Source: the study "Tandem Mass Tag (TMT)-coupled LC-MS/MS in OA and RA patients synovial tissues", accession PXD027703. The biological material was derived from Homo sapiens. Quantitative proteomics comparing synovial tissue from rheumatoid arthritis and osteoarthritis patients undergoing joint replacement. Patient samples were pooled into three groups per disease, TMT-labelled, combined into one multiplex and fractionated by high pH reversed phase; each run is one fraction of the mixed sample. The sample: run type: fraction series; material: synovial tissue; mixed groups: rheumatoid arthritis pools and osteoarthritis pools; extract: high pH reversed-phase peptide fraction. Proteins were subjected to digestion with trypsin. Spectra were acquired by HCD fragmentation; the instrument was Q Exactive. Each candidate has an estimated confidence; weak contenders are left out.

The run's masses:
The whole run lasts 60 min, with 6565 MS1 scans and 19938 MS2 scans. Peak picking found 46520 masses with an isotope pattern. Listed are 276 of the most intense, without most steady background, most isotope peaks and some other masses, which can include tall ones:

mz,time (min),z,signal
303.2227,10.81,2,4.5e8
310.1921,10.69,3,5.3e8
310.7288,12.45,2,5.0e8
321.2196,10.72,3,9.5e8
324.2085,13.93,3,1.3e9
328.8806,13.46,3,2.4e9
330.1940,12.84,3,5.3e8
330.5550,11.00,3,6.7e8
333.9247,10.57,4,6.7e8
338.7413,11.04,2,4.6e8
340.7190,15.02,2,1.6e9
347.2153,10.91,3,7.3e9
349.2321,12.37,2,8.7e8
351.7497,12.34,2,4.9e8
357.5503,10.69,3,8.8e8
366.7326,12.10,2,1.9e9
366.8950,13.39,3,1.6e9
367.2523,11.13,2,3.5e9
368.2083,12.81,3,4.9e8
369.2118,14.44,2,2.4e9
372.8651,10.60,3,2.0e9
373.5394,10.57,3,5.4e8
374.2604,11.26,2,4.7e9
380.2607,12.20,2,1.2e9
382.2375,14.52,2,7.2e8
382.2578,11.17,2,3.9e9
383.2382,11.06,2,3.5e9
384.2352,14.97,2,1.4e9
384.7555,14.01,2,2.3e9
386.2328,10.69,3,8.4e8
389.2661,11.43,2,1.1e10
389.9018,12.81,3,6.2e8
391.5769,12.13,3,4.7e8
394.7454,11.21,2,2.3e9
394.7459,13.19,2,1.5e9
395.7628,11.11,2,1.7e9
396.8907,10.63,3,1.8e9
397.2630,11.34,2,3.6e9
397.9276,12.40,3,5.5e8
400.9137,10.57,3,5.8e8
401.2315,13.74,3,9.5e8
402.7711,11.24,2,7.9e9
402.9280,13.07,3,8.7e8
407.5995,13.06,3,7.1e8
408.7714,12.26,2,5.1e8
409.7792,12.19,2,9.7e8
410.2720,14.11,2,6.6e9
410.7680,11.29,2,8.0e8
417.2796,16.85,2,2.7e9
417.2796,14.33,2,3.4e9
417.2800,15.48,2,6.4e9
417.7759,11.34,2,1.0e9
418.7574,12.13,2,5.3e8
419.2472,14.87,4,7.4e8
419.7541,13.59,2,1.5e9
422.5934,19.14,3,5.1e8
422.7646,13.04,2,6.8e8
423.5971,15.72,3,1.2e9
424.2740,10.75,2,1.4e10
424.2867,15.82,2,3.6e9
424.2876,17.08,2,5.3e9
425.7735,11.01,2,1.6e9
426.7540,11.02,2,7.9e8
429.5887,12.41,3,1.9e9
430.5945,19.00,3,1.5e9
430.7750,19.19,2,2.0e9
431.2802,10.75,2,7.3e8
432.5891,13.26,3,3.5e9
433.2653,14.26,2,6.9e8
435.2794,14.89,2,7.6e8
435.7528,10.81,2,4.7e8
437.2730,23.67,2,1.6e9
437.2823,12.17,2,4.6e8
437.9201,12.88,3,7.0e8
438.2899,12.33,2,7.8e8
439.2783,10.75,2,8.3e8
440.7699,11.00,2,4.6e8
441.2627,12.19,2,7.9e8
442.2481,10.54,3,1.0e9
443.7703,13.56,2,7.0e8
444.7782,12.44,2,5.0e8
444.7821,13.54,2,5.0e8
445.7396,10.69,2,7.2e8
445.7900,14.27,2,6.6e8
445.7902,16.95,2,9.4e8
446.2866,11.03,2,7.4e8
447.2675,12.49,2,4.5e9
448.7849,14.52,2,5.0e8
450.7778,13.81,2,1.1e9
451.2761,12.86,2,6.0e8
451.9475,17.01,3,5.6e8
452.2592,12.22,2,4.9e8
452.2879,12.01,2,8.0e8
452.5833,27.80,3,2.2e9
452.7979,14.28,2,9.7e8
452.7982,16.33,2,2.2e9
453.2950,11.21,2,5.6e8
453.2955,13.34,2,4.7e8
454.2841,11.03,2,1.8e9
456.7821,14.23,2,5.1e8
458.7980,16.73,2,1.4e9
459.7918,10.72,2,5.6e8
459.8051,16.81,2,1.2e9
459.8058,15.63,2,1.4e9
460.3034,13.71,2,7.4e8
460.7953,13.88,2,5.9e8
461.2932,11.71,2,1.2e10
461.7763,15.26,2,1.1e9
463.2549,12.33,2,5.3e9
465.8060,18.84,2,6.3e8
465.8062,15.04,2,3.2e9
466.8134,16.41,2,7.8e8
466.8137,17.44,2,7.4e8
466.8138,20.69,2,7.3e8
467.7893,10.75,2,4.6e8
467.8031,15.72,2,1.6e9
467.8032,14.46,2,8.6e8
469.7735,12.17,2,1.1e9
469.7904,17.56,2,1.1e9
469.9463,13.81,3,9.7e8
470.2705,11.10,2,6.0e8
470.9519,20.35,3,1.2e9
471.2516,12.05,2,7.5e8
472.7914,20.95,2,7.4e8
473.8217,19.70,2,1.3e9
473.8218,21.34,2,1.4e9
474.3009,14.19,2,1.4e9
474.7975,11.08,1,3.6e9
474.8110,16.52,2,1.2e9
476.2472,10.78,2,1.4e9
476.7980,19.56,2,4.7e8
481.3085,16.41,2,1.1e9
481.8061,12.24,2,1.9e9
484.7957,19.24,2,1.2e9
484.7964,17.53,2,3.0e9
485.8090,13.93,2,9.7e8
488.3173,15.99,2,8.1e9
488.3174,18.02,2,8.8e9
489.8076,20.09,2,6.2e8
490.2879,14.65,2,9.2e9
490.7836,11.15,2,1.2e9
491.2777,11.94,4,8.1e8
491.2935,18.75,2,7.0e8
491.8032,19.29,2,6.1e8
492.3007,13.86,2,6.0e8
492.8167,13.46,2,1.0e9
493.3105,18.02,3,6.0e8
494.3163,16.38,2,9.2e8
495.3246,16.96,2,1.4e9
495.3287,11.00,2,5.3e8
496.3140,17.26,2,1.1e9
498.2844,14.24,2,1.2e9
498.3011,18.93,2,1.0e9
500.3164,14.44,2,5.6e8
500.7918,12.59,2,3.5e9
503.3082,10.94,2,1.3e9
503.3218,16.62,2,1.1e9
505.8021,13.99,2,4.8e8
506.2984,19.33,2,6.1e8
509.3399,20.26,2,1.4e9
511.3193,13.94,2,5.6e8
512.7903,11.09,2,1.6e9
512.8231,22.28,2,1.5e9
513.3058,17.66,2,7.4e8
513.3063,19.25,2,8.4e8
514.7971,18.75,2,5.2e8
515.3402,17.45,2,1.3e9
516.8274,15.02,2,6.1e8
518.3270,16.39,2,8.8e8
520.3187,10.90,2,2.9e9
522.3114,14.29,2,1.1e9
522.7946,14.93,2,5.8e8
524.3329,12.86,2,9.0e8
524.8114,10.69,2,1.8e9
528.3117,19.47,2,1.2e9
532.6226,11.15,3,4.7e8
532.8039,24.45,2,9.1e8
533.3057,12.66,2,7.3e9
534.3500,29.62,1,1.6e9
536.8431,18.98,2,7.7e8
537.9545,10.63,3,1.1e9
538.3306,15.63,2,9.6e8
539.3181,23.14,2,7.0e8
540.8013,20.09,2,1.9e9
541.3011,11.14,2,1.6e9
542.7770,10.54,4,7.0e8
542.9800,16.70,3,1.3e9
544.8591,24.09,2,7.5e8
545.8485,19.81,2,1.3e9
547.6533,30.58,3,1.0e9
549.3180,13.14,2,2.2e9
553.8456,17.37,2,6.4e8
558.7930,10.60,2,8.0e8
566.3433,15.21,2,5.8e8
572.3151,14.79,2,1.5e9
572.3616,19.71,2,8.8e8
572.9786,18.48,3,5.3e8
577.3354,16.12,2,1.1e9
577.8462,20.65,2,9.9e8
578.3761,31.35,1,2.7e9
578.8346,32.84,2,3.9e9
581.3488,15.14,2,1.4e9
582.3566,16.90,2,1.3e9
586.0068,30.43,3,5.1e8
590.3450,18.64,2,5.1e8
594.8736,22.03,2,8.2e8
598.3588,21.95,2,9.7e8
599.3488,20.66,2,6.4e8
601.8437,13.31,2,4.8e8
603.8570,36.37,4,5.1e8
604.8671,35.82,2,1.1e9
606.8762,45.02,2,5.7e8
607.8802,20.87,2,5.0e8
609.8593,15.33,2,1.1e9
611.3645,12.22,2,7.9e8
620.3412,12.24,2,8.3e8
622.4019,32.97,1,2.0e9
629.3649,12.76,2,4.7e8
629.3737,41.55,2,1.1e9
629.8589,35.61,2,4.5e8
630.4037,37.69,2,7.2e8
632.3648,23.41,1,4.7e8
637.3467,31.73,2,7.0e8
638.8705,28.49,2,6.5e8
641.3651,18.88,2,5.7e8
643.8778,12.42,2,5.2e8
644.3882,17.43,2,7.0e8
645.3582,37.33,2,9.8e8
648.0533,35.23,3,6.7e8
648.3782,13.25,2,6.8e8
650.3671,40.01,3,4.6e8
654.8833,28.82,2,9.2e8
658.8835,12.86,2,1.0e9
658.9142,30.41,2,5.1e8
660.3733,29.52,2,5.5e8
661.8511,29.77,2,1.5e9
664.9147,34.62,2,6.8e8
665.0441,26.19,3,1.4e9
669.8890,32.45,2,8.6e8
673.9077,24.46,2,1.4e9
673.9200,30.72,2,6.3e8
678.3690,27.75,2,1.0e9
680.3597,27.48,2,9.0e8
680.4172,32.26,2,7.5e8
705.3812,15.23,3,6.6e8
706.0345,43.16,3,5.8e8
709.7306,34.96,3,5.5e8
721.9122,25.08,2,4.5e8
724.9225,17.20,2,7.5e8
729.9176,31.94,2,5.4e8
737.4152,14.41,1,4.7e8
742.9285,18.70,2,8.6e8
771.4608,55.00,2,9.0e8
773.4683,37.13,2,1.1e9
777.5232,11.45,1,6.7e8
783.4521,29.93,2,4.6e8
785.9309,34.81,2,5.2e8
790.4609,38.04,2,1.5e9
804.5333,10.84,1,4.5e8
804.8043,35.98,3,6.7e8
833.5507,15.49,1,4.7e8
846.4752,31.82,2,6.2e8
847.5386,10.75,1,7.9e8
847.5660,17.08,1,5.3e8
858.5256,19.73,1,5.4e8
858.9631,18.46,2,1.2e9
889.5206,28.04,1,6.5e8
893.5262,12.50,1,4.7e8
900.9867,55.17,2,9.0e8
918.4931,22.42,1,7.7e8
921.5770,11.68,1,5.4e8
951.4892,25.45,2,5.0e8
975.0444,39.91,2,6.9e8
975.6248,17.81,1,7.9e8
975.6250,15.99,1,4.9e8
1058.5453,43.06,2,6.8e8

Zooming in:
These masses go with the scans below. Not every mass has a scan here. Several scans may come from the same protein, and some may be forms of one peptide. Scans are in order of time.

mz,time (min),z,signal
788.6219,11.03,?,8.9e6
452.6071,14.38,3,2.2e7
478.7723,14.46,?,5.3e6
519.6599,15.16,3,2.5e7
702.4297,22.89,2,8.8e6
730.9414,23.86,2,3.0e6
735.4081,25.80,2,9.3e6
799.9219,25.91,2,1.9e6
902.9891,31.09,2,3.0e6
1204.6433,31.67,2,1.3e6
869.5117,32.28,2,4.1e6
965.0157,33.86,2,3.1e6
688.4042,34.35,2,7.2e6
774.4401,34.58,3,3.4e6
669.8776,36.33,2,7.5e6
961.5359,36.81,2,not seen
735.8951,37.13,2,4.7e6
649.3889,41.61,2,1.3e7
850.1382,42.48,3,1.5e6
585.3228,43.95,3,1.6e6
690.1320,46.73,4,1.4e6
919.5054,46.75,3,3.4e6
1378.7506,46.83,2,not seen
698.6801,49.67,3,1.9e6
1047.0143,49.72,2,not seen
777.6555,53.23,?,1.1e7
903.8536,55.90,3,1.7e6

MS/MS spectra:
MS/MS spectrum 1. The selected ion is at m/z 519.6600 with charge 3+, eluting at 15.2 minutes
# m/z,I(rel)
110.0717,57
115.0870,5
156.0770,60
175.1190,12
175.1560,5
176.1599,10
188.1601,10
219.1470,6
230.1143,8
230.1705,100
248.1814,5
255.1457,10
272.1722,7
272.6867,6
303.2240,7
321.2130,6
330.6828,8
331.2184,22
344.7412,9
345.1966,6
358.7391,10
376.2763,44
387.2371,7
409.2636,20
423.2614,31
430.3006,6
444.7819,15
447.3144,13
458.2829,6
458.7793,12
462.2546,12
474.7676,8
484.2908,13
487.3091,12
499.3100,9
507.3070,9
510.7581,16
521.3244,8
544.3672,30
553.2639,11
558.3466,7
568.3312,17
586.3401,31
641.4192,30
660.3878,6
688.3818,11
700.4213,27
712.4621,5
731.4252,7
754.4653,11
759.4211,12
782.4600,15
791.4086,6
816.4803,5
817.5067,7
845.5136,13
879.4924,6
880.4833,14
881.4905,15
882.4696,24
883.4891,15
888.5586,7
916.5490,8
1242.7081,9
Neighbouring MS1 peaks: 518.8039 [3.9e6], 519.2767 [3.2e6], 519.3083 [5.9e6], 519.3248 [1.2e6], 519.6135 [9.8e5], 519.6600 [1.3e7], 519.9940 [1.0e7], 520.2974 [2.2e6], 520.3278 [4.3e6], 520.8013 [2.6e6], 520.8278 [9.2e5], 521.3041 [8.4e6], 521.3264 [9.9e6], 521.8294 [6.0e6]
Top candidate: (tmt)-K(tmt)EEAPPAK(tmt) [high, 99%]
From: Titin (TTN, Q8WZ42)
Assigned peaks: 230.1705 = cleaved tag; 272.6867 = y3^2+; 321.2130 = y4^2+; 358.7391 = b2^2+; 376.2763 = y1; 423.2614 = b3^2+; 447.3144 = y2; 458.7793 = b4^2+; 507.3070 = b5^2+; 544.3672 = y3; 641.4192 = y4; 712.4621 = y5; 845.5136 = b3; 888.5586 = a4; 916.5490 = b4

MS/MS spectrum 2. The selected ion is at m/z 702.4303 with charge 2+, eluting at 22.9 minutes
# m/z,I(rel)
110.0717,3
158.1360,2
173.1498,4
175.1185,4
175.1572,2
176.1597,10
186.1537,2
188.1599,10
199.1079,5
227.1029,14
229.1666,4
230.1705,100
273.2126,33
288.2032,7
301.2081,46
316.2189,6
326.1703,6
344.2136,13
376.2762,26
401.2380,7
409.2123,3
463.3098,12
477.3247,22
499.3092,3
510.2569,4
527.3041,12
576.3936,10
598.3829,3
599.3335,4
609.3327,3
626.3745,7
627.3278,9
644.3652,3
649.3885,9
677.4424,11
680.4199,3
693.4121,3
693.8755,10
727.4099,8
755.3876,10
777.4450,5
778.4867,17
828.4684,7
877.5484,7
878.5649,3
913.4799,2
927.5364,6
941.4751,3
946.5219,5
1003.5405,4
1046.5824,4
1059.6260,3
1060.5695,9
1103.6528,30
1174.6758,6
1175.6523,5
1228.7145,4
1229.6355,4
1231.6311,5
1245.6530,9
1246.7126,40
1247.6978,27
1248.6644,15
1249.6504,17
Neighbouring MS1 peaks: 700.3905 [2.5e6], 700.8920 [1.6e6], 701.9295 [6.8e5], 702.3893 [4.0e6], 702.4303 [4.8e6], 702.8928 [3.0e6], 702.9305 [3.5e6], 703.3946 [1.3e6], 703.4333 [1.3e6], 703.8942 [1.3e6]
Top candidate: (tmt)-APEVTTVTK(tmt) [high, 99%]
From: Titin (TTN, Q8WZ42)
Assigned peaks: 230.1705 = cleaved tag; 273.2126 = a1; 301.2081 = b1; 326.1703 = PEV internal; 376.2762 = y1; 477.3247 = y2; 499.3092 = a3; 527.3041 = b3; 576.3936 = y3; 626.3745 = b4; 677.4424 = y4; 778.4867 = y5; 828.4684 = b6; 927.5364 = b7; 1103.6528 = y8
Looks chimeric with: (tmt)-NGPEQWSK(tmt)/2 at m/z 702.39, with 401.2380 = b2; 463.3098 = y2; 627.3278 = b4; 649.3885 = y3; 755.3876 = b5; 777.4450 = y4; 941.4751 = b6; 1003.5405 = y6; 1060.5695 = y7

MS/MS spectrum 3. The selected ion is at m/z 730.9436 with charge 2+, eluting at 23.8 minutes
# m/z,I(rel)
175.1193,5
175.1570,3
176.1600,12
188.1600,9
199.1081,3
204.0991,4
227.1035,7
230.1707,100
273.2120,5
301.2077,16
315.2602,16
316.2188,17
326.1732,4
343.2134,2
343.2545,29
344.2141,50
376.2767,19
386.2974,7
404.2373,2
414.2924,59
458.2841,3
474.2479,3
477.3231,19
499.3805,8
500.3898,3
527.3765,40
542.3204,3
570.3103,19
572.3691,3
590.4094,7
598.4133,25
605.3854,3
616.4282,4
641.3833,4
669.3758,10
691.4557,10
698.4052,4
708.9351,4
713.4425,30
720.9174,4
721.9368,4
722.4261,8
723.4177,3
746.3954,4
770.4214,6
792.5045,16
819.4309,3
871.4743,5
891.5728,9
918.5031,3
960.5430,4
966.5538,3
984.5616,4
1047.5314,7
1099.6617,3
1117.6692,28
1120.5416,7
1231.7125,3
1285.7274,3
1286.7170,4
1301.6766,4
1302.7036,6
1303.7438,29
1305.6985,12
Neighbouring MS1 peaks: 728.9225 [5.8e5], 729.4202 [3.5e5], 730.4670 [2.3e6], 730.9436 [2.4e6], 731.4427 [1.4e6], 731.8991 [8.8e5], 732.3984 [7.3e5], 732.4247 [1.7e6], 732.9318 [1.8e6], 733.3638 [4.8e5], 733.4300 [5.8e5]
Top candidate: (tmt)-NPEVTTITK(tmt) [high, 99%]
From: Titin (TTN, Q8WZ42)
Assigned peaks: 230.1707 = cleaved tag; 316.2188 = a1; 326.1732 = PEV internal; 344.2141 = b1; 376.2767 = y1; 477.3231 = y2; 542.3204 = a3; 570.3103 = b3; 590.4094 = y3; 641.3833 = a4; 669.3758 = b4; 691.4557 = y4; 721.9368 = prec-H2O^2+; 722.4261 = prec-NH3^2+; 770.4214 = b5; 792.5045 = y5; 871.4743 = b6; 891.5728 = y6; 966.5538 = b7-H2O; 984.5616 = b7; 1099.6617 = y8-H2O; 1117.6692 = y8

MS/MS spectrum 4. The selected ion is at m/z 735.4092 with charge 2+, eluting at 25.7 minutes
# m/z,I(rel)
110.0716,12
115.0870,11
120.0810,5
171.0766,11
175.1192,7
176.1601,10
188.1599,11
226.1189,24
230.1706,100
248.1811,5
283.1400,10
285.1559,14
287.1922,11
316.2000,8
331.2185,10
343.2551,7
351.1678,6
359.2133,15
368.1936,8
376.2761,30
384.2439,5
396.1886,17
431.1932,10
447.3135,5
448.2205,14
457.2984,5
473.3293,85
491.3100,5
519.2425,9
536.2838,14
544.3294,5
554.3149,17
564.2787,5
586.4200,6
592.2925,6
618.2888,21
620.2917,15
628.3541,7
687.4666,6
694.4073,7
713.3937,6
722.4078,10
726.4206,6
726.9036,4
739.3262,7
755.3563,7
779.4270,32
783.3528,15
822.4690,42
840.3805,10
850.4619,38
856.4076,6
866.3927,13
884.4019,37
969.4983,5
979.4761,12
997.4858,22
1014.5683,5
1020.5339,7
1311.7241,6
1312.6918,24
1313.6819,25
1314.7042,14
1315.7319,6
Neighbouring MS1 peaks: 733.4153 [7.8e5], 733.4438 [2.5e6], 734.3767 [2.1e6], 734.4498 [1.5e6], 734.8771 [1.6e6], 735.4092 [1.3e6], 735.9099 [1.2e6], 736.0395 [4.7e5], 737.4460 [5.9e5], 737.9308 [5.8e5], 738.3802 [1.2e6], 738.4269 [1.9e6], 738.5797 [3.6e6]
Top candidate: (tmt)-EC(cam)TYTIPK(tmt) [high, 99%]
From: Titin (TTN, Q8WZ42)
Assigned peaks: 230.1706 = cleaved tag; 331.2185 = a1; 359.2133 = b1; 376.2761 = y1; 473.3293 = y2; 519.2425 = b2; 592.2925 = a3; 620.2917 = b3; 687.4666 = y4; 755.3563 = a4; 783.3528 = b4; 856.4076 = a5; 866.3927 = b5-H2O; 884.4019 = b5; 969.4983 = a6; 979.4761 = b6-H2O; 997.4858 = b6

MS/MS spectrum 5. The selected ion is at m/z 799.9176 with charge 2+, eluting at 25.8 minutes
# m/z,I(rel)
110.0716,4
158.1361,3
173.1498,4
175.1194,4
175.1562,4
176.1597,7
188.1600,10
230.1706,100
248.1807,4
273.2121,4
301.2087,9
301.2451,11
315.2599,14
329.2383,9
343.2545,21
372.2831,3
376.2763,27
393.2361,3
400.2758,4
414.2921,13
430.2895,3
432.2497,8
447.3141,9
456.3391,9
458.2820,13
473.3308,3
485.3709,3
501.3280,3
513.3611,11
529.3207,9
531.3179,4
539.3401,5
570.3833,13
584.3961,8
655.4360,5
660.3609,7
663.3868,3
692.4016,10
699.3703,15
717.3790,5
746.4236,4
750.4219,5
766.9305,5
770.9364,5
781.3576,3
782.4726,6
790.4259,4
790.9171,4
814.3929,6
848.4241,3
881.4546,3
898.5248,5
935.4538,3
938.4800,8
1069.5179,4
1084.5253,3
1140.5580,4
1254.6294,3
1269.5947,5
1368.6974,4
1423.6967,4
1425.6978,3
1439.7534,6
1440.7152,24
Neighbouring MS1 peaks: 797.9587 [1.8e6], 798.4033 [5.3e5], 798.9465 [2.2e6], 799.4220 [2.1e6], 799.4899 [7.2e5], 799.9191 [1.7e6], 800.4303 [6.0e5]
Top candidate: (tmt)-VEAMGMSSEAK(tmt) with an M+1 precursor [fairly high, 90%]
From: Titin (TTN, Q8WZ42)
Assigned peaks: 230.1706 = cleaved tag; 301.2451 = a1; 329.2383 = b1; 376.2763 = y1; 430.2895 = a2; 447.3141 = y2; 458.2820 = b2; 501.3280 = a3; 529.3207 = b3; 660.3609 = b4; 663.3868 = y4; 699.3703 = b5-H2O; 717.3790 = b5; 750.4219 = y5; 790.4259 = prec-H2O^2+; 790.9171 = prec-NH3^2+; 848.4241 = b6; 881.4546 = y6; 935.4538 = b7; 938.4800 = y7; 1069.5179 = y8; 1140.5580 = y9; 1269.5947 = y10

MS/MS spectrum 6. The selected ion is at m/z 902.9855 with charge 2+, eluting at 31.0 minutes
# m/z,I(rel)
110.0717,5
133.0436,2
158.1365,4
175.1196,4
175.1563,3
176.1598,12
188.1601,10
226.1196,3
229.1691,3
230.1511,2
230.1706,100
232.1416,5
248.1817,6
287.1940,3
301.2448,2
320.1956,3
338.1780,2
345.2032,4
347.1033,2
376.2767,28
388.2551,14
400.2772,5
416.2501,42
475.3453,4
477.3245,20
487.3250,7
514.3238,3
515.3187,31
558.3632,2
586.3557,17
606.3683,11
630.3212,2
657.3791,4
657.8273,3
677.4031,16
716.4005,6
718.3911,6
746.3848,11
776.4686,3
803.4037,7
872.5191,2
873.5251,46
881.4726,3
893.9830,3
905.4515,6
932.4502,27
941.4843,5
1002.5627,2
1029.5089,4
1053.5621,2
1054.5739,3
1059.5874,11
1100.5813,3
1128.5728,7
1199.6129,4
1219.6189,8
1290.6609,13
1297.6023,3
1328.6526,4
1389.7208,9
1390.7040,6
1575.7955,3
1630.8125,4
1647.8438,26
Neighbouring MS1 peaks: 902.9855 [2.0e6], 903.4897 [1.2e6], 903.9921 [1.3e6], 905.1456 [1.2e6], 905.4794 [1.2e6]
Top candidate: (tmt)-WVAC(cam)GEPVAETK(tmt) [high, 99%]
From: Titin (TTN, Q8WZ42)
Assigned peaks: 133.0436 = C(cam) immonium; 230.1706 = cleaved tag; 347.1033 = C(cam)GE internal; 376.2767 = y1; 388.2551 = a1; 416.2501 = b1; 477.3245 = y2; 487.3250 = a2; 515.3187 = b2; 558.3632 = a3; 586.3557 = b3; 606.3683 = y3; 677.4031 = y4; 718.3911 = a4; 746.3848 = b4; 776.4686 = y5; 803.4037 = b5; 873.5251 = y6; 893.9830 = prec-H2O^2+; 932.4502 = b6; 1002.5627 = y7; 1029.5089 = b7; 1059.5874 = y8; 1100.5813 = a8; 1128.5728 = b8; 1199.6129 = b9; 1219.6189 = y9; 1290.6609 = y10; 1328.6526 = b10; 1389.7208 = y11

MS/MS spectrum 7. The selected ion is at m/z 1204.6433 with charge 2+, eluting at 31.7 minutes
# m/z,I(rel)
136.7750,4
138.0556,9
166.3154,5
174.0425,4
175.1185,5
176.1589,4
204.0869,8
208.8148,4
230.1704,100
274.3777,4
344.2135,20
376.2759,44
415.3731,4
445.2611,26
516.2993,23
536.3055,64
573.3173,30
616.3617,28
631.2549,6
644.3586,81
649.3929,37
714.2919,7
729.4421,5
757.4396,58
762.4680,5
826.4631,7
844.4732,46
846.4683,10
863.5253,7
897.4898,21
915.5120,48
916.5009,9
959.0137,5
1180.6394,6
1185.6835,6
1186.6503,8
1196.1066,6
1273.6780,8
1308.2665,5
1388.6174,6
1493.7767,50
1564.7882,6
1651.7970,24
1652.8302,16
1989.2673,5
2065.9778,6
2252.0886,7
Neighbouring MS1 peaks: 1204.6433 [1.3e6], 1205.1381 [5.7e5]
Top candidate: (tmt)-NTAGAISAPSESTETIIC(cam)K(tmt) [high, 99%]
From: Titin (TTN, Q8WZ42)
Assigned peaks: 230.1704 = cleaved tag; 344.2135 = b1; 376.2759 = y1; 445.2611 = b2; 516.2993 = b3; 536.3055 = y2; 573.3173 = b4; 616.3617 = a5; 631.2549 = PSESTE internal; 644.3586 = b5; 649.3929 = y3; 729.4421 = a6; 757.4396 = b6; 762.4680 = y4; 826.4631 = b7-H2O; 844.4732 = b7; 863.5253 = y5; 897.4898 = b8-H2O; 915.5120 = b8; 1180.6394 = y8; 1493.7767 = y11; 1564.7882 = y12

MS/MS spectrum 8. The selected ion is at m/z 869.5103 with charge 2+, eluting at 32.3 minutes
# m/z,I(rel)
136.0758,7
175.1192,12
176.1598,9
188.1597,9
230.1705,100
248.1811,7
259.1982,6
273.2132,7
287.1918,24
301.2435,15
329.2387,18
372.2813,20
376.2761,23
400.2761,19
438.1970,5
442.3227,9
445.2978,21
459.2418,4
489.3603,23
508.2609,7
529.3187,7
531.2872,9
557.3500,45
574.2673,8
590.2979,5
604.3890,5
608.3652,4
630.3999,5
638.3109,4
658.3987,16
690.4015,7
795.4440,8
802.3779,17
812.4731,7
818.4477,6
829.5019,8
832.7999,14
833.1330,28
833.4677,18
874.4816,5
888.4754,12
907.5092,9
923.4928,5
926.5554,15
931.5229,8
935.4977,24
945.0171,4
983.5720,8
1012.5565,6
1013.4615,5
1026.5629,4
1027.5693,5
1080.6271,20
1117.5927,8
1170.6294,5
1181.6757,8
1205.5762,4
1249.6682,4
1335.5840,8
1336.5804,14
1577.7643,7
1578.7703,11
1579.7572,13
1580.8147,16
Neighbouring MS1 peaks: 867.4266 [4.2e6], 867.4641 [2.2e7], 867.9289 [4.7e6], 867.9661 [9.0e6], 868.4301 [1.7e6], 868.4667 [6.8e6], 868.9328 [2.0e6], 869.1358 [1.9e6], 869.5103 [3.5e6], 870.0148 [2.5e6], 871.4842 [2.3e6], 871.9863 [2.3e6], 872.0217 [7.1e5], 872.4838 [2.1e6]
Top candidate: (tmt)-VLDTPGPPQDLK(tmt) [high, 99%]
From: Titin (TTN, Q8WZ42)
Assigned peaks: 230.1705 = cleaved tag; 301.2435 = a1; 329.2387 = b1; 376.2761 = y1; 438.1970 = PPQD internal; 442.3227 = b2; 489.3603 = y2; 557.3500 = b3; 604.3890 = y3; 630.3999 = a4; 658.3987 = b4; 812.4731 = b6; 829.5019 = y5; 926.5554 = y6; 983.5720 = y7; 1080.6271 = y8; 1181.6757 = y9; 1249.6682 = b10

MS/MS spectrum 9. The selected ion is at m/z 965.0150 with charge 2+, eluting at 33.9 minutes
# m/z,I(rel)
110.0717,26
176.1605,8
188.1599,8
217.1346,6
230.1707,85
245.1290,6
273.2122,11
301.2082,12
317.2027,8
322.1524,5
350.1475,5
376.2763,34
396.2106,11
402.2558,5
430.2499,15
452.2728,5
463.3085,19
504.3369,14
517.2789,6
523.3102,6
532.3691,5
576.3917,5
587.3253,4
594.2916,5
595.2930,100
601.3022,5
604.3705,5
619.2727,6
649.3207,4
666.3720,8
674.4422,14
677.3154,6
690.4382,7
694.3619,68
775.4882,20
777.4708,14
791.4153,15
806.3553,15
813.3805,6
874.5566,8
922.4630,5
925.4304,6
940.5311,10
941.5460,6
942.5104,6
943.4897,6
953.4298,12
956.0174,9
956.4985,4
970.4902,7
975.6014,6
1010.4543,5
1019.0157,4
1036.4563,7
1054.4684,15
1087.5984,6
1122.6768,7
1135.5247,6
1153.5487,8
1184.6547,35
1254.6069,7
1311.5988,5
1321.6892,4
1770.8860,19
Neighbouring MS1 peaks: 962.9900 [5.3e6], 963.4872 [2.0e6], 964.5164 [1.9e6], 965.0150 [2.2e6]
Top candidate: (tmt)-AESC(cam)EFTVTGLQK(tmt) with an M+1 precursor [high, 99%]
From: Titin (TTN, Q8WZ42)
Assigned peaks: 230.1707 = cleaved tag; 273.2122 = a1; 301.2082 = b1; 376.2763 = y1; 402.2558 = a2; 430.2499 = b2; 504.3369 = y2; 517.2789 = b3; 649.3207 = a4; 674.4422 = y4; 677.3154 = b4; 775.4882 = y5; 806.3553 = b5; 874.5566 = y6; 925.4304 = a6; 953.4298 = b6; 956.0174 = prec-NH3^2+; 975.6014 = y7; 1036.4563 = b7-H2O; 1054.4684 = b7; 1122.6768 = y8; 1135.5247 = b8-H2O; 1153.5487 = b8; 1254.6069 = b9; 1311.5988 = b10

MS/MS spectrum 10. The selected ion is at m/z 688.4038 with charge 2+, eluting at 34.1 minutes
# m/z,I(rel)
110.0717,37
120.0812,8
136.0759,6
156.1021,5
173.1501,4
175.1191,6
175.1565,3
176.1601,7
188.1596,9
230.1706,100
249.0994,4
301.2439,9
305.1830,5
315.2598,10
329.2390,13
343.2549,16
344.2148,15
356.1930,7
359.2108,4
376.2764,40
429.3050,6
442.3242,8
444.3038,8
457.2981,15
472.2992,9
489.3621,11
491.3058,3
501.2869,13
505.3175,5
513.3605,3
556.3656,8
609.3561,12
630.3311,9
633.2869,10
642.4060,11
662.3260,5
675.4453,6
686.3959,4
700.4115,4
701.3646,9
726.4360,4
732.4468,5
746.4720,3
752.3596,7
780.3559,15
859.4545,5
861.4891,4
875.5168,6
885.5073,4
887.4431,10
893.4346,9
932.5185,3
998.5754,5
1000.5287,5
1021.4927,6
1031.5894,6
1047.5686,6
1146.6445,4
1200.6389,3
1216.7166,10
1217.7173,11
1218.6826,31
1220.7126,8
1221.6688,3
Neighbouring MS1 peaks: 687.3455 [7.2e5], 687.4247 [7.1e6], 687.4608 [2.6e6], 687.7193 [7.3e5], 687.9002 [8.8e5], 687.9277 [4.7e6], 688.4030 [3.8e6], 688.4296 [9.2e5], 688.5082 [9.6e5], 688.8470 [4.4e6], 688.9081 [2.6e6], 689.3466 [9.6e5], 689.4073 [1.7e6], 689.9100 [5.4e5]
Top candidate: (tmt)-VGDEAWIK(tmt) [high, 99%]
From: Titin (TTN, Q8WZ42)
Assigned peaks: 230.1706 = cleaved tag; 301.2439 = a1; 329.2390 = b1; 376.2764 = y1; 489.3621 = y2; 501.2869 = b3; 630.3311 = b4; 675.4453 = y3; 701.3646 = b5; 746.4720 = y4; 859.4545 = a6; 875.5168 = y5; 887.4431 = b6; 1000.5287 = b7; 1047.5686 = y7

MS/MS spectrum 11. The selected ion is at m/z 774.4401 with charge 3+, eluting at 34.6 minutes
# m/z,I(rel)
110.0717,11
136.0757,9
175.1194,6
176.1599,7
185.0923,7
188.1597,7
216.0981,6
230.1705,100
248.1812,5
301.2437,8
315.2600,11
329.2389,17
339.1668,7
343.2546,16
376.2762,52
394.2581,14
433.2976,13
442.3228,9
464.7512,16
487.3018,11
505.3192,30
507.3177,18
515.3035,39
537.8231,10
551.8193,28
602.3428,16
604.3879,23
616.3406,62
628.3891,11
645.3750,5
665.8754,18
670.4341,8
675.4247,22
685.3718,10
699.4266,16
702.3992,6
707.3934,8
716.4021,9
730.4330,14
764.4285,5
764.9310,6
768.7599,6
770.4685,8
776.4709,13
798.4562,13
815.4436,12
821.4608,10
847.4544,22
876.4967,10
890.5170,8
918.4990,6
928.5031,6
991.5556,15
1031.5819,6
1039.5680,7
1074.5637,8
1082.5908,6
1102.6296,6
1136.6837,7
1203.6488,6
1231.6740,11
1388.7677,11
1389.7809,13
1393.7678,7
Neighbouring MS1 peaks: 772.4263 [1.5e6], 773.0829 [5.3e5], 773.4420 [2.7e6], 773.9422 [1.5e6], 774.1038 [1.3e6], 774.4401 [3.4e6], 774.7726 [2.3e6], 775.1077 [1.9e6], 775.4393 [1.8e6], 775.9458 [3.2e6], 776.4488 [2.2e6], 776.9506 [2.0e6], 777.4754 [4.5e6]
Top candidate: (tmt)-K(tmt)AEWEEVTNTAVEK(tmt) [high, 99%]
From: Titin (TTN, Q8WZ42)
Assigned peaks: 230.1705 = cleaved tag; 376.2762 = y1; 394.2581 = b3^2+; 487.3018 = b4^2+; 505.3192 = y2; 551.8193 = b5^2+; 604.3879 = y3; 616.3406 = b6^2+; 665.8754 = b7^2+; 675.4247 = y4; 707.3934 = b8-H2O^2+; 716.4021 = b8^2+; 768.7599 = prec-NH3^3+; 776.4709 = y5; 890.5170 = y6; 991.5556 = y7; 1102.6296 = b5; 1231.6740 = b6

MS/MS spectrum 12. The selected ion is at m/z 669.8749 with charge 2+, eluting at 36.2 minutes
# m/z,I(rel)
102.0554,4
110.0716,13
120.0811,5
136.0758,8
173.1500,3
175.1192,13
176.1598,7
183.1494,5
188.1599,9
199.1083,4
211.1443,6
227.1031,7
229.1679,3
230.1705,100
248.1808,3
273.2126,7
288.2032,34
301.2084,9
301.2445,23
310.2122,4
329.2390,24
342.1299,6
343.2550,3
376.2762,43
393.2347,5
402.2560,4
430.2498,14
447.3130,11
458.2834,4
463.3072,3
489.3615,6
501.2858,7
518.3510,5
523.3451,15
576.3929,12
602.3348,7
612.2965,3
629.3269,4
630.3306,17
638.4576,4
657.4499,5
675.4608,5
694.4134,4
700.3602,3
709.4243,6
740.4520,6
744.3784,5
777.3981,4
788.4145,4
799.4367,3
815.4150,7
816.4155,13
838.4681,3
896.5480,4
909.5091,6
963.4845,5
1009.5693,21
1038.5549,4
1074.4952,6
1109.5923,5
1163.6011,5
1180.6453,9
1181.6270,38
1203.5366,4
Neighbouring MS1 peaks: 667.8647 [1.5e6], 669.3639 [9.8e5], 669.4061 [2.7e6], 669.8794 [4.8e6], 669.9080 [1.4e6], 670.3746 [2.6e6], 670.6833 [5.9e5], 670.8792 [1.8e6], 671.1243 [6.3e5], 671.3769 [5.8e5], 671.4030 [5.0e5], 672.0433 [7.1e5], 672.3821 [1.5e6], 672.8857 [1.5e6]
Top candidate: (tmt)-AEAEWFK(tmt) [high, 99%]
From: Titin (TTN, Q8WZ42)
Assigned peaks: 102.0554 = E immonium; 120.0811 = F immonium; 230.1705 = cleaved tag; 273.2126 = a1; 301.2084 = b1; 376.2762 = y1; 402.2560 = a2; 430.2498 = b2; 501.2858 = b3; 523.3451 = y2; 602.3348 = a4; 630.3306 = b4; 709.4243 = y3; 788.4145 = a5; 816.4155 = b5; 838.4681 = y4; 909.5091 = y5; 963.4845 = b6; 1038.5549 = y6

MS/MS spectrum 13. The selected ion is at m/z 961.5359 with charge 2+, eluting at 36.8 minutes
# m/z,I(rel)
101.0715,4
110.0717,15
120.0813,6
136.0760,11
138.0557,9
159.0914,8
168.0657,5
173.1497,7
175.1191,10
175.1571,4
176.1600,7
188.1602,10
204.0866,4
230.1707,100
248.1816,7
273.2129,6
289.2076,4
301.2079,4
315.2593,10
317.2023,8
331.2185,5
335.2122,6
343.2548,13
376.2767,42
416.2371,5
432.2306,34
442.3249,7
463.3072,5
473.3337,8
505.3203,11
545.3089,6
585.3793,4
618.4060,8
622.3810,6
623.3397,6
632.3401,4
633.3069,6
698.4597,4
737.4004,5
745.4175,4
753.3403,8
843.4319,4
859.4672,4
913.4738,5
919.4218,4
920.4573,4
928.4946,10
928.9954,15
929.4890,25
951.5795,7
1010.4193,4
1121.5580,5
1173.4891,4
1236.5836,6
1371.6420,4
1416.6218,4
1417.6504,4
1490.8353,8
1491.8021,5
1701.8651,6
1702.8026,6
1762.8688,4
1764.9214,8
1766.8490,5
Top candidate: (tmt)-SN(deam)GGSPIQGYIIEK(tmt) [high, 99%]
From: Titin (TTN, Q8WZ42)
Assigned peaks: 101.0715 = Q immonium; 136.0760 = Y immonium; 230.1707 = cleaved tag; 289.2076 = a1; 317.2023 = b1; 376.2767 = y1; 432.2306 = b2; 505.3203 = y2; 618.4060 = y3; 633.3069 = b5; 843.4319 = b7; 951.5795 = y6; 1490.8353 = y12

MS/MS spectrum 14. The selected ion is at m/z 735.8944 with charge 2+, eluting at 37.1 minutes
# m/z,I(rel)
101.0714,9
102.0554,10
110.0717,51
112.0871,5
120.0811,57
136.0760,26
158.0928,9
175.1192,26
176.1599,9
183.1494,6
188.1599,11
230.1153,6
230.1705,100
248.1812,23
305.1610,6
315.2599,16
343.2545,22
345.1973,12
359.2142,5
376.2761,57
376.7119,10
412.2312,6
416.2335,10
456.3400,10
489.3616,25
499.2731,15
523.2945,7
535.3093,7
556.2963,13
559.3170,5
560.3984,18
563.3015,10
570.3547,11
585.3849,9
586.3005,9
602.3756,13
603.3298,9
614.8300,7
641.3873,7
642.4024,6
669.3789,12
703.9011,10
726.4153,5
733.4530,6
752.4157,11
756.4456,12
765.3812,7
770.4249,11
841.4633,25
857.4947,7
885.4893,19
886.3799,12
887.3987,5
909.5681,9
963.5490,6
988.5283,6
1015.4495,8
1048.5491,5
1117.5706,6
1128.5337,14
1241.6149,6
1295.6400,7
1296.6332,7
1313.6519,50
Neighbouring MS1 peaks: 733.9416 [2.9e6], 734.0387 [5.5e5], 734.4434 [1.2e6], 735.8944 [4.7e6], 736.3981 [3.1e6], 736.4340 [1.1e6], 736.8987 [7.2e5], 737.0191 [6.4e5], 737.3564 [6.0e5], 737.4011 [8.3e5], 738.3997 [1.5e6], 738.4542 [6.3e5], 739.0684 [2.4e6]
Top candidate: (tmt)-LLEGNEYTFR [high, 99%]
From: Titin (TTN, Q8WZ42)
Assigned peaks: 102.0554 = E immonium; 112.0871 = R-NH3 immonium; 120.0811 = F immonium; 136.0760 = Y immonium; 158.0928 = y1-NH3; 175.1192 = y1; 230.1705 = cleaved tag; 305.1610 = y2-NH3; 315.2599 = a1; 343.2545 = b1; 456.3400 = b2; 585.3849 = b3; 586.3005 = y4; 642.4024 = b4; 756.4456 = b5; 857.4947 = a6; 885.4893 = b6; 1015.4495 = y8; 1048.5491 = b7; 1128.5337 = y9

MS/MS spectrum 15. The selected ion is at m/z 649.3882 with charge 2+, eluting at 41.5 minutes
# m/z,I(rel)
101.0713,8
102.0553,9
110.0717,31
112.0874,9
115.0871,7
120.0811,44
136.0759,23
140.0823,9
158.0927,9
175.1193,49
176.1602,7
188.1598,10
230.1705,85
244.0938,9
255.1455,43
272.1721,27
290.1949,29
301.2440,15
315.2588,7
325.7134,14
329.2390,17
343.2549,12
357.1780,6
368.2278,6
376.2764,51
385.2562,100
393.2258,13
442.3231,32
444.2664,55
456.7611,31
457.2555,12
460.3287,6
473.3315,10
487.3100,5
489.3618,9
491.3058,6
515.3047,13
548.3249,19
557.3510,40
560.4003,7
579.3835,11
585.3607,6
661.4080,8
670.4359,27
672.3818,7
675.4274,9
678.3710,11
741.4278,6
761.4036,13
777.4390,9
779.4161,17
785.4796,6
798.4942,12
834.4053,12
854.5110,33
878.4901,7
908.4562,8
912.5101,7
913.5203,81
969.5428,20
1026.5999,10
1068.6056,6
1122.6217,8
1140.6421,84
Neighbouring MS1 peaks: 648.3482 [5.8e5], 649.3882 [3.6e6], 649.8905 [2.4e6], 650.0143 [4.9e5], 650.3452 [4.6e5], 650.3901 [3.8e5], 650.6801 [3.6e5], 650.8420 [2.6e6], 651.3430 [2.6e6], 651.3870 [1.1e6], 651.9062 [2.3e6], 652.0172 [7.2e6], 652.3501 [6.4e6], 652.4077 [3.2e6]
Top candidate: (tmt)-VDLIQDLPR [high, 99%]
From: Titin (TTN, Q8WZ42)
Assigned peaks: 101.0713 = Q immonium; 112.0874 = R-NH3 immonium; 158.0927 = y1-NH3; 175.1193 = y1; 230.1705 = cleaved tag; 244.0938 = QD internal; 255.1455 = y2-NH3; 272.1721 = y2; 301.2440 = a1; 329.2390 = b1; 357.1780 = IQD internal; 368.2278 = y3-NH3; 385.2562 = y3; 444.2664 = b2; 557.3510 = b3; 670.4359 = b4; 741.4278 = y6; 798.4942 = b5; 854.5110 = y7; 913.5203 = b6; 969.5428 = y8; 1026.5999 = b7
Looks chimeric with: (tmt)-IVHAFDMEDLGDK(tmt)/3 at m/z 650.01, with 376.2764 = y1; 442.3231 = b2; 491.3058 = y2; 548.3249 = y3; 579.3835 = b3; 661.4080 = y4; 912.5101 = b6

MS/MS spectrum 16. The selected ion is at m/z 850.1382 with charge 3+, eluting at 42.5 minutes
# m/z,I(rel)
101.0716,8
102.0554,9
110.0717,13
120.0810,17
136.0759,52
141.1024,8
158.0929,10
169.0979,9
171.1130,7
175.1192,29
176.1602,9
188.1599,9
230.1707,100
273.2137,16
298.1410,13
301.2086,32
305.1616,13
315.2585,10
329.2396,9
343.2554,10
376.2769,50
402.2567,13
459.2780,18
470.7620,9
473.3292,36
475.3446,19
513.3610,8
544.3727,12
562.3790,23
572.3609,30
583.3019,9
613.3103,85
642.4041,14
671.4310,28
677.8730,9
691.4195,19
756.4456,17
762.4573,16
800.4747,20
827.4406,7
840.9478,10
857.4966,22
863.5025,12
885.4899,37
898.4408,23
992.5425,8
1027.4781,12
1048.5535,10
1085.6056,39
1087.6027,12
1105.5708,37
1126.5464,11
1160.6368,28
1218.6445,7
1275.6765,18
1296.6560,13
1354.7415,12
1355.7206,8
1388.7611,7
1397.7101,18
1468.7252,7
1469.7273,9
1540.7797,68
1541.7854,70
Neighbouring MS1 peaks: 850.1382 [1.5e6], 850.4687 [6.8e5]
Top candidate: (tmt)-VLAENEYGIGLPAETAESVK(tmt) [high, 99%]
From: Titin (TTN, Q8WZ42)
Assigned peaks: 102.0554 = E immonium; 136.0759 = Y immonium; 230.1707 = cleaved tag; 298.1410 = PAE internal; 329.2396 = b1; 376.2769 = y1; 475.3446 = y2; 513.3610 = b3; 544.3727 = y3-H2O; 562.3790 = y3; 642.4041 = b4; 691.4195 = y4; 756.4456 = b5; 762.4573 = y5; 857.4966 = a6; 863.5025 = y6; 885.4899 = b6; 992.5425 = y7; 1048.5535 = b7; 1105.5708 = b8; 1160.6368 = y9; 1218.6445 = b9; 1275.6765 = b10; 1388.7611 = b11

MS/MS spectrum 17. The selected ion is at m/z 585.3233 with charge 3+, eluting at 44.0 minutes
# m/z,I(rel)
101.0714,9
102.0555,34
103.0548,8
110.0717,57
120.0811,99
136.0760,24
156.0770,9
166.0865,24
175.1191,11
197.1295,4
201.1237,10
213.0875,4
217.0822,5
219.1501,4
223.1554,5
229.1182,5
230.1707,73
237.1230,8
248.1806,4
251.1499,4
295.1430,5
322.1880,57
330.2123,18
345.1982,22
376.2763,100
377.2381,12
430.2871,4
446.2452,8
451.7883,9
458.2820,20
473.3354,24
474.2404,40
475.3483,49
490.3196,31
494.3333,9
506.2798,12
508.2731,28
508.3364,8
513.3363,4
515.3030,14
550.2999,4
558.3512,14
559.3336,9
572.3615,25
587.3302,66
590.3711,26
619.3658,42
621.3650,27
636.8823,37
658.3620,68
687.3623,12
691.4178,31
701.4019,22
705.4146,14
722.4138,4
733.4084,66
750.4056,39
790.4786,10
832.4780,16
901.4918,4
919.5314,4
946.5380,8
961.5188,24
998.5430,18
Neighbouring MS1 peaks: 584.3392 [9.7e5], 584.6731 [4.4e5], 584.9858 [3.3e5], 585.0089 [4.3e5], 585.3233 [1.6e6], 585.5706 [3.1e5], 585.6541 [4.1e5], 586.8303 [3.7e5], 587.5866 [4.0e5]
Top candidate: (tmt)-DELAPPTLHLDFR with an M+1 precursor [high, 99%]
From: Titin (TTN, Q8WZ42)
Assigned peaks: 102.0555 = E immonium; 110.0717 = H immonium; 120.0811 = F immonium; 175.1191 = y1; 230.1707 = cleaved tag; 322.1880 = y2; 345.1982 = b1; 446.2452 = a2; 474.2404 = b2; 550.2999 = y4; 559.3336 = a3; 587.3302 = b3; 658.3620 = b4; 687.3623 = y5; 901.4918 = y7; 998.5430 = y8

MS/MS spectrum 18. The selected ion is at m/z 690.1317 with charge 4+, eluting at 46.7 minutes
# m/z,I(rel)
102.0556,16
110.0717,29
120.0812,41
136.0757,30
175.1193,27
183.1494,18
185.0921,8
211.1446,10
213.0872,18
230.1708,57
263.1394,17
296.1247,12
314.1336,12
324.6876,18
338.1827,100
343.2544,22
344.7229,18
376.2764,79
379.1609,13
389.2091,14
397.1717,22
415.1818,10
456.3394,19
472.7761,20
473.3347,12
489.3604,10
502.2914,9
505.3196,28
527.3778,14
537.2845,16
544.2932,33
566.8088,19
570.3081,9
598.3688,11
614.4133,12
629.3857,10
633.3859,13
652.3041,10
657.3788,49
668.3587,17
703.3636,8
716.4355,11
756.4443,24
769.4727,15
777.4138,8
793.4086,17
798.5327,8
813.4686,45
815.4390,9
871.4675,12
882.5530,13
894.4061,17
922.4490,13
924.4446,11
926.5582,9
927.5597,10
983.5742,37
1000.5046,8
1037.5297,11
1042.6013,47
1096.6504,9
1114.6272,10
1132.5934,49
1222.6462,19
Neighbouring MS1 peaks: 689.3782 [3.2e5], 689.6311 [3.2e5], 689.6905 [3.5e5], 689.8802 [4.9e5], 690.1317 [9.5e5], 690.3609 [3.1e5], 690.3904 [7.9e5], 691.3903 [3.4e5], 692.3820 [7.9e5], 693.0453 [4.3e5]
Top candidate: (tmt)-AENIVGLGLPDTTIPIEC(cam)QEK(tmt) with an M+2 precursor [high, 99%]
From: Titin (TTN, Q8WZ42)
Assigned peaks: 102.0556 = E immonium; 230.1708 = cleaved tag; 296.1247 = PDT-H2O internal; 314.1336 = PDT internal; 376.2764 = y1; 415.1818 = PDTT internal; 505.3196 = y2; 544.2932 = b3; 629.3857 = a4; 657.3788 = b4; 756.4443 = b5; 793.4086 = y4; 813.4686 = b6; 922.4490 = y5; 926.5582 = b7; 927.5597 = b7 M+1; 983.5742 = b8; 1096.6504 = b9; 1132.5934 = y7

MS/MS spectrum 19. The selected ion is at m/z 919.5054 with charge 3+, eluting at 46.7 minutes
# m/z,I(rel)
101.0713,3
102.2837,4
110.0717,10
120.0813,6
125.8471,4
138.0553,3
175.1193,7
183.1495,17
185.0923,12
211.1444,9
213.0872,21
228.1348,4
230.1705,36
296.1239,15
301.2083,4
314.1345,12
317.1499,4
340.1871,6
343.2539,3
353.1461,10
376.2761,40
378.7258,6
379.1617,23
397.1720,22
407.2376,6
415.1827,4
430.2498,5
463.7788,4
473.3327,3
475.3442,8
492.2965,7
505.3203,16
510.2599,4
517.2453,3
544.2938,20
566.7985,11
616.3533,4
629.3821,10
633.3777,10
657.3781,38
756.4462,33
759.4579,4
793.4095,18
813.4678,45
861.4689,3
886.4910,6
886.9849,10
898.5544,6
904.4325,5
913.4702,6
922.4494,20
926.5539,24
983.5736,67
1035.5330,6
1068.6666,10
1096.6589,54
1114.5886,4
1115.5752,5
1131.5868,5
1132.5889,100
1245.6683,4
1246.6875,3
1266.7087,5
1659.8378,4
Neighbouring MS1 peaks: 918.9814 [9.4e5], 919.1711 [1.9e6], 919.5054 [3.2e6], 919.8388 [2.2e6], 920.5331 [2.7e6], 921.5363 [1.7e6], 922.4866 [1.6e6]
Top candidate: (tmt)-AENIVGLGLPDTTIPIEC(cam)QEK(tmt) with an M+1 precursor [high, 99%]
From: Titin (TTN, Q8WZ42)
Assigned peaks: 101.0713 = Q immonium; 183.1495 = LP-CO internal; 185.0923 = PD-CO internal; 211.1444 = LP internal; 213.0872 = PD internal; 228.1348 = NI internal; 230.1705 = cleaved tag; 296.1239 = PDT-H2O internal; 301.2083 = b1; 314.1345 = PDT internal; 340.1871 = PIE internal; 376.2761 = y1; 415.1827 = PDTT internal; 430.2498 = b2; 505.3203 = y2; 544.2938 = b3; 566.7985 = y7^2+; 616.3533 = y3-NH3; 629.3821 = a4; 633.3777 = y3; 657.3781 = b4; 756.4462 = b5; 793.4095 = y4; 813.4678 = b6; 898.5544 = a7; 904.4325 = y5-H2O; 922.4494 = y5; 926.5539 = b7; 983.5736 = b8; 1035.5330 = y6; 1068.6666 = a9; 1096.6589 = b9; 1132.5889 = y7; 1245.6683 = y8; 1659.8378 = y12

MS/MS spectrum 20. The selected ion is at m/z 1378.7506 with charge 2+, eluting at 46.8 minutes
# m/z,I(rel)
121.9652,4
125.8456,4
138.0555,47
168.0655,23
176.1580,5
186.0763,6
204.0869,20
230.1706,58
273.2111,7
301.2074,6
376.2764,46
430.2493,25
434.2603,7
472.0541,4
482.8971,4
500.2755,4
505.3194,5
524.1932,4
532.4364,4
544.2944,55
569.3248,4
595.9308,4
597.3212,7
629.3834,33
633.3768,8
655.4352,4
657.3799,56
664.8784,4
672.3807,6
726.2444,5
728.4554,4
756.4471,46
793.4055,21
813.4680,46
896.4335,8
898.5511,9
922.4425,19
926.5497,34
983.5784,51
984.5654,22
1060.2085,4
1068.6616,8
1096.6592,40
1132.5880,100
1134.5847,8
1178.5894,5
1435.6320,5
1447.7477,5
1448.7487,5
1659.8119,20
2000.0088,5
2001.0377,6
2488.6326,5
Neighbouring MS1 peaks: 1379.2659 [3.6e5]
Top candidate: (tmt)-AENIVGLGLPDTTIPIEC(cam)QEK(tmt) with an M+1 precursor [high, 99%]
From: Titin (TTN, Q8WZ42)
Assigned peaks: 230.1706 = cleaved tag; 273.2111 = a1; 301.2074 = b1; 376.2764 = y1; 430.2493 = b2; 505.3194 = y2; 544.2944 = b3; 629.3834 = a4; 633.3768 = y3; 657.3799 = b4; 728.4554 = a5; 756.4471 = b5; 793.4055 = y4; 813.4680 = b6; 898.5511 = a7; 922.4425 = y5; 926.5497 = b7; 983.5784 = b8; 1068.6616 = a9; 1096.6592 = b9; 1132.5880 = y7

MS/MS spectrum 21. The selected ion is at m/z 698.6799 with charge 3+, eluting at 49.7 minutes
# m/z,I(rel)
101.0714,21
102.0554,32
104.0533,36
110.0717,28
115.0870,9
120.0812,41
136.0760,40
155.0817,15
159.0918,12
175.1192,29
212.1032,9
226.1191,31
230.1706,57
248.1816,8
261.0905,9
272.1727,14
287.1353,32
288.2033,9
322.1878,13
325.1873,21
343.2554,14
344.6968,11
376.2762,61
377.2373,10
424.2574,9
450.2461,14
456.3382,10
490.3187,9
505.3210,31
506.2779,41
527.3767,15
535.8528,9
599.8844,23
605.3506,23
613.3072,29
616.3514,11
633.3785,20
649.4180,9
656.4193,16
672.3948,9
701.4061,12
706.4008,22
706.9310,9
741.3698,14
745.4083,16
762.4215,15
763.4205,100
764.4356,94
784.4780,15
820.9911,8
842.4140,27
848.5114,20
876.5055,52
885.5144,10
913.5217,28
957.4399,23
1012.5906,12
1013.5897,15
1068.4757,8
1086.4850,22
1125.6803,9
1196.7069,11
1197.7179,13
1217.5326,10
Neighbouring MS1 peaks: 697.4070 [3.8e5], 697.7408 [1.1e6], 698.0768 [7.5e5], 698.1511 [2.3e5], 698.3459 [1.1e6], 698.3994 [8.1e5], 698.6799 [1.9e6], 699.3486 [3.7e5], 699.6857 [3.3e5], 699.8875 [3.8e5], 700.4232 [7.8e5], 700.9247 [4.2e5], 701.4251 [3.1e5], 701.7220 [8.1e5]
Top candidate: (tmt)-FEVTGLMEDTQYQFR with an M+1 precursor [high, 99%]
From: Titin (TTN, Q8WZ42)
Assigned peaks: 101.0714 = Q immonium; 102.0554 = E immonium; 104.0533 = M immonium; 120.0812 = F immonium; 136.0760 = Y immonium; 175.1192 = y1; 230.1706 = cleaved tag; 261.0905 = ME internal; 322.1878 = y2; 377.2373 = b1; 450.2461 = y3; 506.2779 = b2; 605.3506 = b3; 613.3072 = y4; 706.4008 = b4; 741.3698 = y5; 745.4083 = b5-H2O; 763.4205 = b5; 842.4140 = y6; 848.5114 = a6; 876.5055 = b6; 957.4399 = y7; 1068.4757 = y8-H2O; 1086.4850 = y8; 1217.5326 = y9

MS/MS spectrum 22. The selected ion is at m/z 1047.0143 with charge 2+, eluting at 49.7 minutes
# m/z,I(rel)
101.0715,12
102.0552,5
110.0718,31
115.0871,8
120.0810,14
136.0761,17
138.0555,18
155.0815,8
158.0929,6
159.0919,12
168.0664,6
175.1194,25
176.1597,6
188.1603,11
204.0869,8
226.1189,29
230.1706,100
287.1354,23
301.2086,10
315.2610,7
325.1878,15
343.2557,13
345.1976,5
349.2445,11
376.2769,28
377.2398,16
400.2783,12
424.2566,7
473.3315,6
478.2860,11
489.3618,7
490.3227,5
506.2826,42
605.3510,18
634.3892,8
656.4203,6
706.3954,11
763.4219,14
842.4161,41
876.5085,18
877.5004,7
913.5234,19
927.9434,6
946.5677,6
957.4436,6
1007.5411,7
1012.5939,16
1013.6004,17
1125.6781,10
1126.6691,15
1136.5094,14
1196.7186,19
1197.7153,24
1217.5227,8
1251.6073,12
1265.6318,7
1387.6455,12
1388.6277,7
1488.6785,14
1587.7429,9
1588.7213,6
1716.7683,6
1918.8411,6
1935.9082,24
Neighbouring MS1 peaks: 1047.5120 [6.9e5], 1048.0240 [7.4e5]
Top candidate: (tmt)-FEVTGLMEDTQYQFR [high, 99%]
From: Titin (TTN, Q8WZ42)
Assigned peaks: 101.0715 = Q immonium; 102.0552 = E immonium; 120.0810 = F immonium; 136.0761 = Y immonium; 158.0929 = y1-NH3; 175.1194 = y1; 230.1706 = cleaved tag; 349.2445 = a1; 377.2398 = b1; 478.2860 = a2; 506.2826 = b2; 605.3510 = b3; 706.3954 = b4; 763.4219 = b5; 842.4161 = y6; 876.5085 = b6; 957.4436 = y7; 1007.5411 = b7; 1217.5227 = y9; 1251.6073 = b9; 1387.6455 = y11; 1488.6785 = y12; 1587.7429 = y13; 1716.7683 = y14

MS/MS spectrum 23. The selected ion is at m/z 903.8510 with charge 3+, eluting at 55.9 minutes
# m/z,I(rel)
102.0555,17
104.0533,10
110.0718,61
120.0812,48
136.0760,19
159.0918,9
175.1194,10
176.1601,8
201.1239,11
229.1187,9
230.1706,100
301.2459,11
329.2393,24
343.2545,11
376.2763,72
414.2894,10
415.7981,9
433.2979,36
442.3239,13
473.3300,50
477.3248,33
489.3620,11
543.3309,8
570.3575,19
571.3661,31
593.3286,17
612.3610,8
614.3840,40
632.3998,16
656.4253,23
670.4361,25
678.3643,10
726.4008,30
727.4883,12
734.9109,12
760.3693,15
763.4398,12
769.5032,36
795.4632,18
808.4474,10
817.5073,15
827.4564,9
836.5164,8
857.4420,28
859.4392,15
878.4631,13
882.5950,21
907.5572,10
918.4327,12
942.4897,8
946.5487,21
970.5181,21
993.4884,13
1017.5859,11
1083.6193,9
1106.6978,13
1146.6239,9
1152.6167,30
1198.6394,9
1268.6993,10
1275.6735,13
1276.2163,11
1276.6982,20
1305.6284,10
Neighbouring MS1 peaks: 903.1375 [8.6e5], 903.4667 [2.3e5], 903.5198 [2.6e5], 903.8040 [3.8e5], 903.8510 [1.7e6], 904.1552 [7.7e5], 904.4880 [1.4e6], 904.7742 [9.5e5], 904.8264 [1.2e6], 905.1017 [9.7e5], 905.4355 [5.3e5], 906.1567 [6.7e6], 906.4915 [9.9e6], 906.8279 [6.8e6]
Top candidate: (tmt)-VIEVFEAEEVEVFEK(tmt)PK(tmt) with an M+1 precursor [high, 99%]
From: Titin (TTN, Q8WZ42)
Assigned peaks: 102.0555 = E immonium; 120.0812 = F immonium; 230.1706 = cleaved tag; 301.2459 = a1; 329.2393 = b1; 376.2763 = y1; 415.7981 = y3^2+; 442.3239 = b2; 473.3300 = y2; 571.3661 = b3; 670.4361 = b4; 817.5073 = b5; 946.5487 = b6; 1017.5859 = b7; 1106.6978 = y5; 1146.6239 = b8; 1275.6735 = b9

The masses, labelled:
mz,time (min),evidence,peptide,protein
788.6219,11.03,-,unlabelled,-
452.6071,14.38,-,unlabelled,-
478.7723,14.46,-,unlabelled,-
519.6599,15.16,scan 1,(tmt)-K(tmt)EEAPPAK(tmt),TTN
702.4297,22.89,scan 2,(tmt)-APEVTTVTK(tmt),TTN
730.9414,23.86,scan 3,(tmt)-NPEVTTITK(tmt),TTN
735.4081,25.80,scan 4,(tmt)-EC(cam)TYTIPK(tmt),TTN
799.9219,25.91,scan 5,(tmt)-VEAMGMSSEAK(tmt) with an M+1 precursor,TTN
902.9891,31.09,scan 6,(tmt)-WVAC(cam)GEPVAETK(tmt),TTN
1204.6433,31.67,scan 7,(tmt)-NTAGAISAPSESTETIIC(cam)K(tmt),TTN
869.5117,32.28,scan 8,(tmt)-VLDTPGPPQDLK(tmt),TTN
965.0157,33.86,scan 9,(tmt)-AESC(cam)EFTVTGLQK(tmt) with an M+1 precursor,TTN
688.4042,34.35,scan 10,(tmt)-VGDEAWIK(tmt),TTN
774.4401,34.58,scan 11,(tmt)-K(tmt)AEWEEVTNTAVEK(tmt),TTN
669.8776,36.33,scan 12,(tmt)-AEAEWFK(tmt),TTN
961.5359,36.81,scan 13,(tmt)-SN(deam)GGSPIQGYIIEK(tmt),TTN
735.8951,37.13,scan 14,(tmt)-LLEGNEYTFR,TTN
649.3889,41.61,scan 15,(tmt)-VDLIQDLPR,TTN
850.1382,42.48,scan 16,(tmt)-VLAENEYGIGLPAETAESVK(tmt),TTN
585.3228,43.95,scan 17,(tmt)-DELAPPTLHLDFR with an M+1 precursor,TTN
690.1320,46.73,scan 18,(tmt)-AENIVGLGLPDTTIPIEC(cam)QEK(tmt) with an M+2 precursor,TTN
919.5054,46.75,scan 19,(tmt)-AENIVGLGLPDTTIPIEC(cam)QEK(tmt) with an M+1 precursor,TTN
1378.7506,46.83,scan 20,(tmt)-AENIVGLGLPDTTIPIEC(cam)QEK(tmt) with an M+1 precursor,TTN
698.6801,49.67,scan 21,(tmt)-FEVTGLMEDTQYQFR with an M+1 precursor,TTN
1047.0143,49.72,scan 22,(tmt)-FEVTGLMEDTQYQFR,TTN
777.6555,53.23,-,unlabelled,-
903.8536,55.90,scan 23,(tmt)-VIEVFEAEEVEVFEK(tmt)PK(tmt) with an M+1 precursor,TTN

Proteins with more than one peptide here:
- Scans 1, 2, 3, 4, 5, 6, 7, 8, 9, 10, 11, 12, 13, 14, 15, 16, 17, 18, 19, 20, 21, 22 and 23: 20 peptides of Titin (TTN, Q8WZ42). These scans cover residues 11131-11138, 11348-11364, 12927-12937, 13956-13962, 14070-14082, 14561-14572, 16247-16260, 16470-16483, 17200-17207, 17740-17752, 18411-18431, 18882-18890, 20576-20590, 21279-21297, 21641-21648, 22587-22595, 22875-22886, 22952-22971, 23628-23637 and 23669-23677 of its 34350 residues.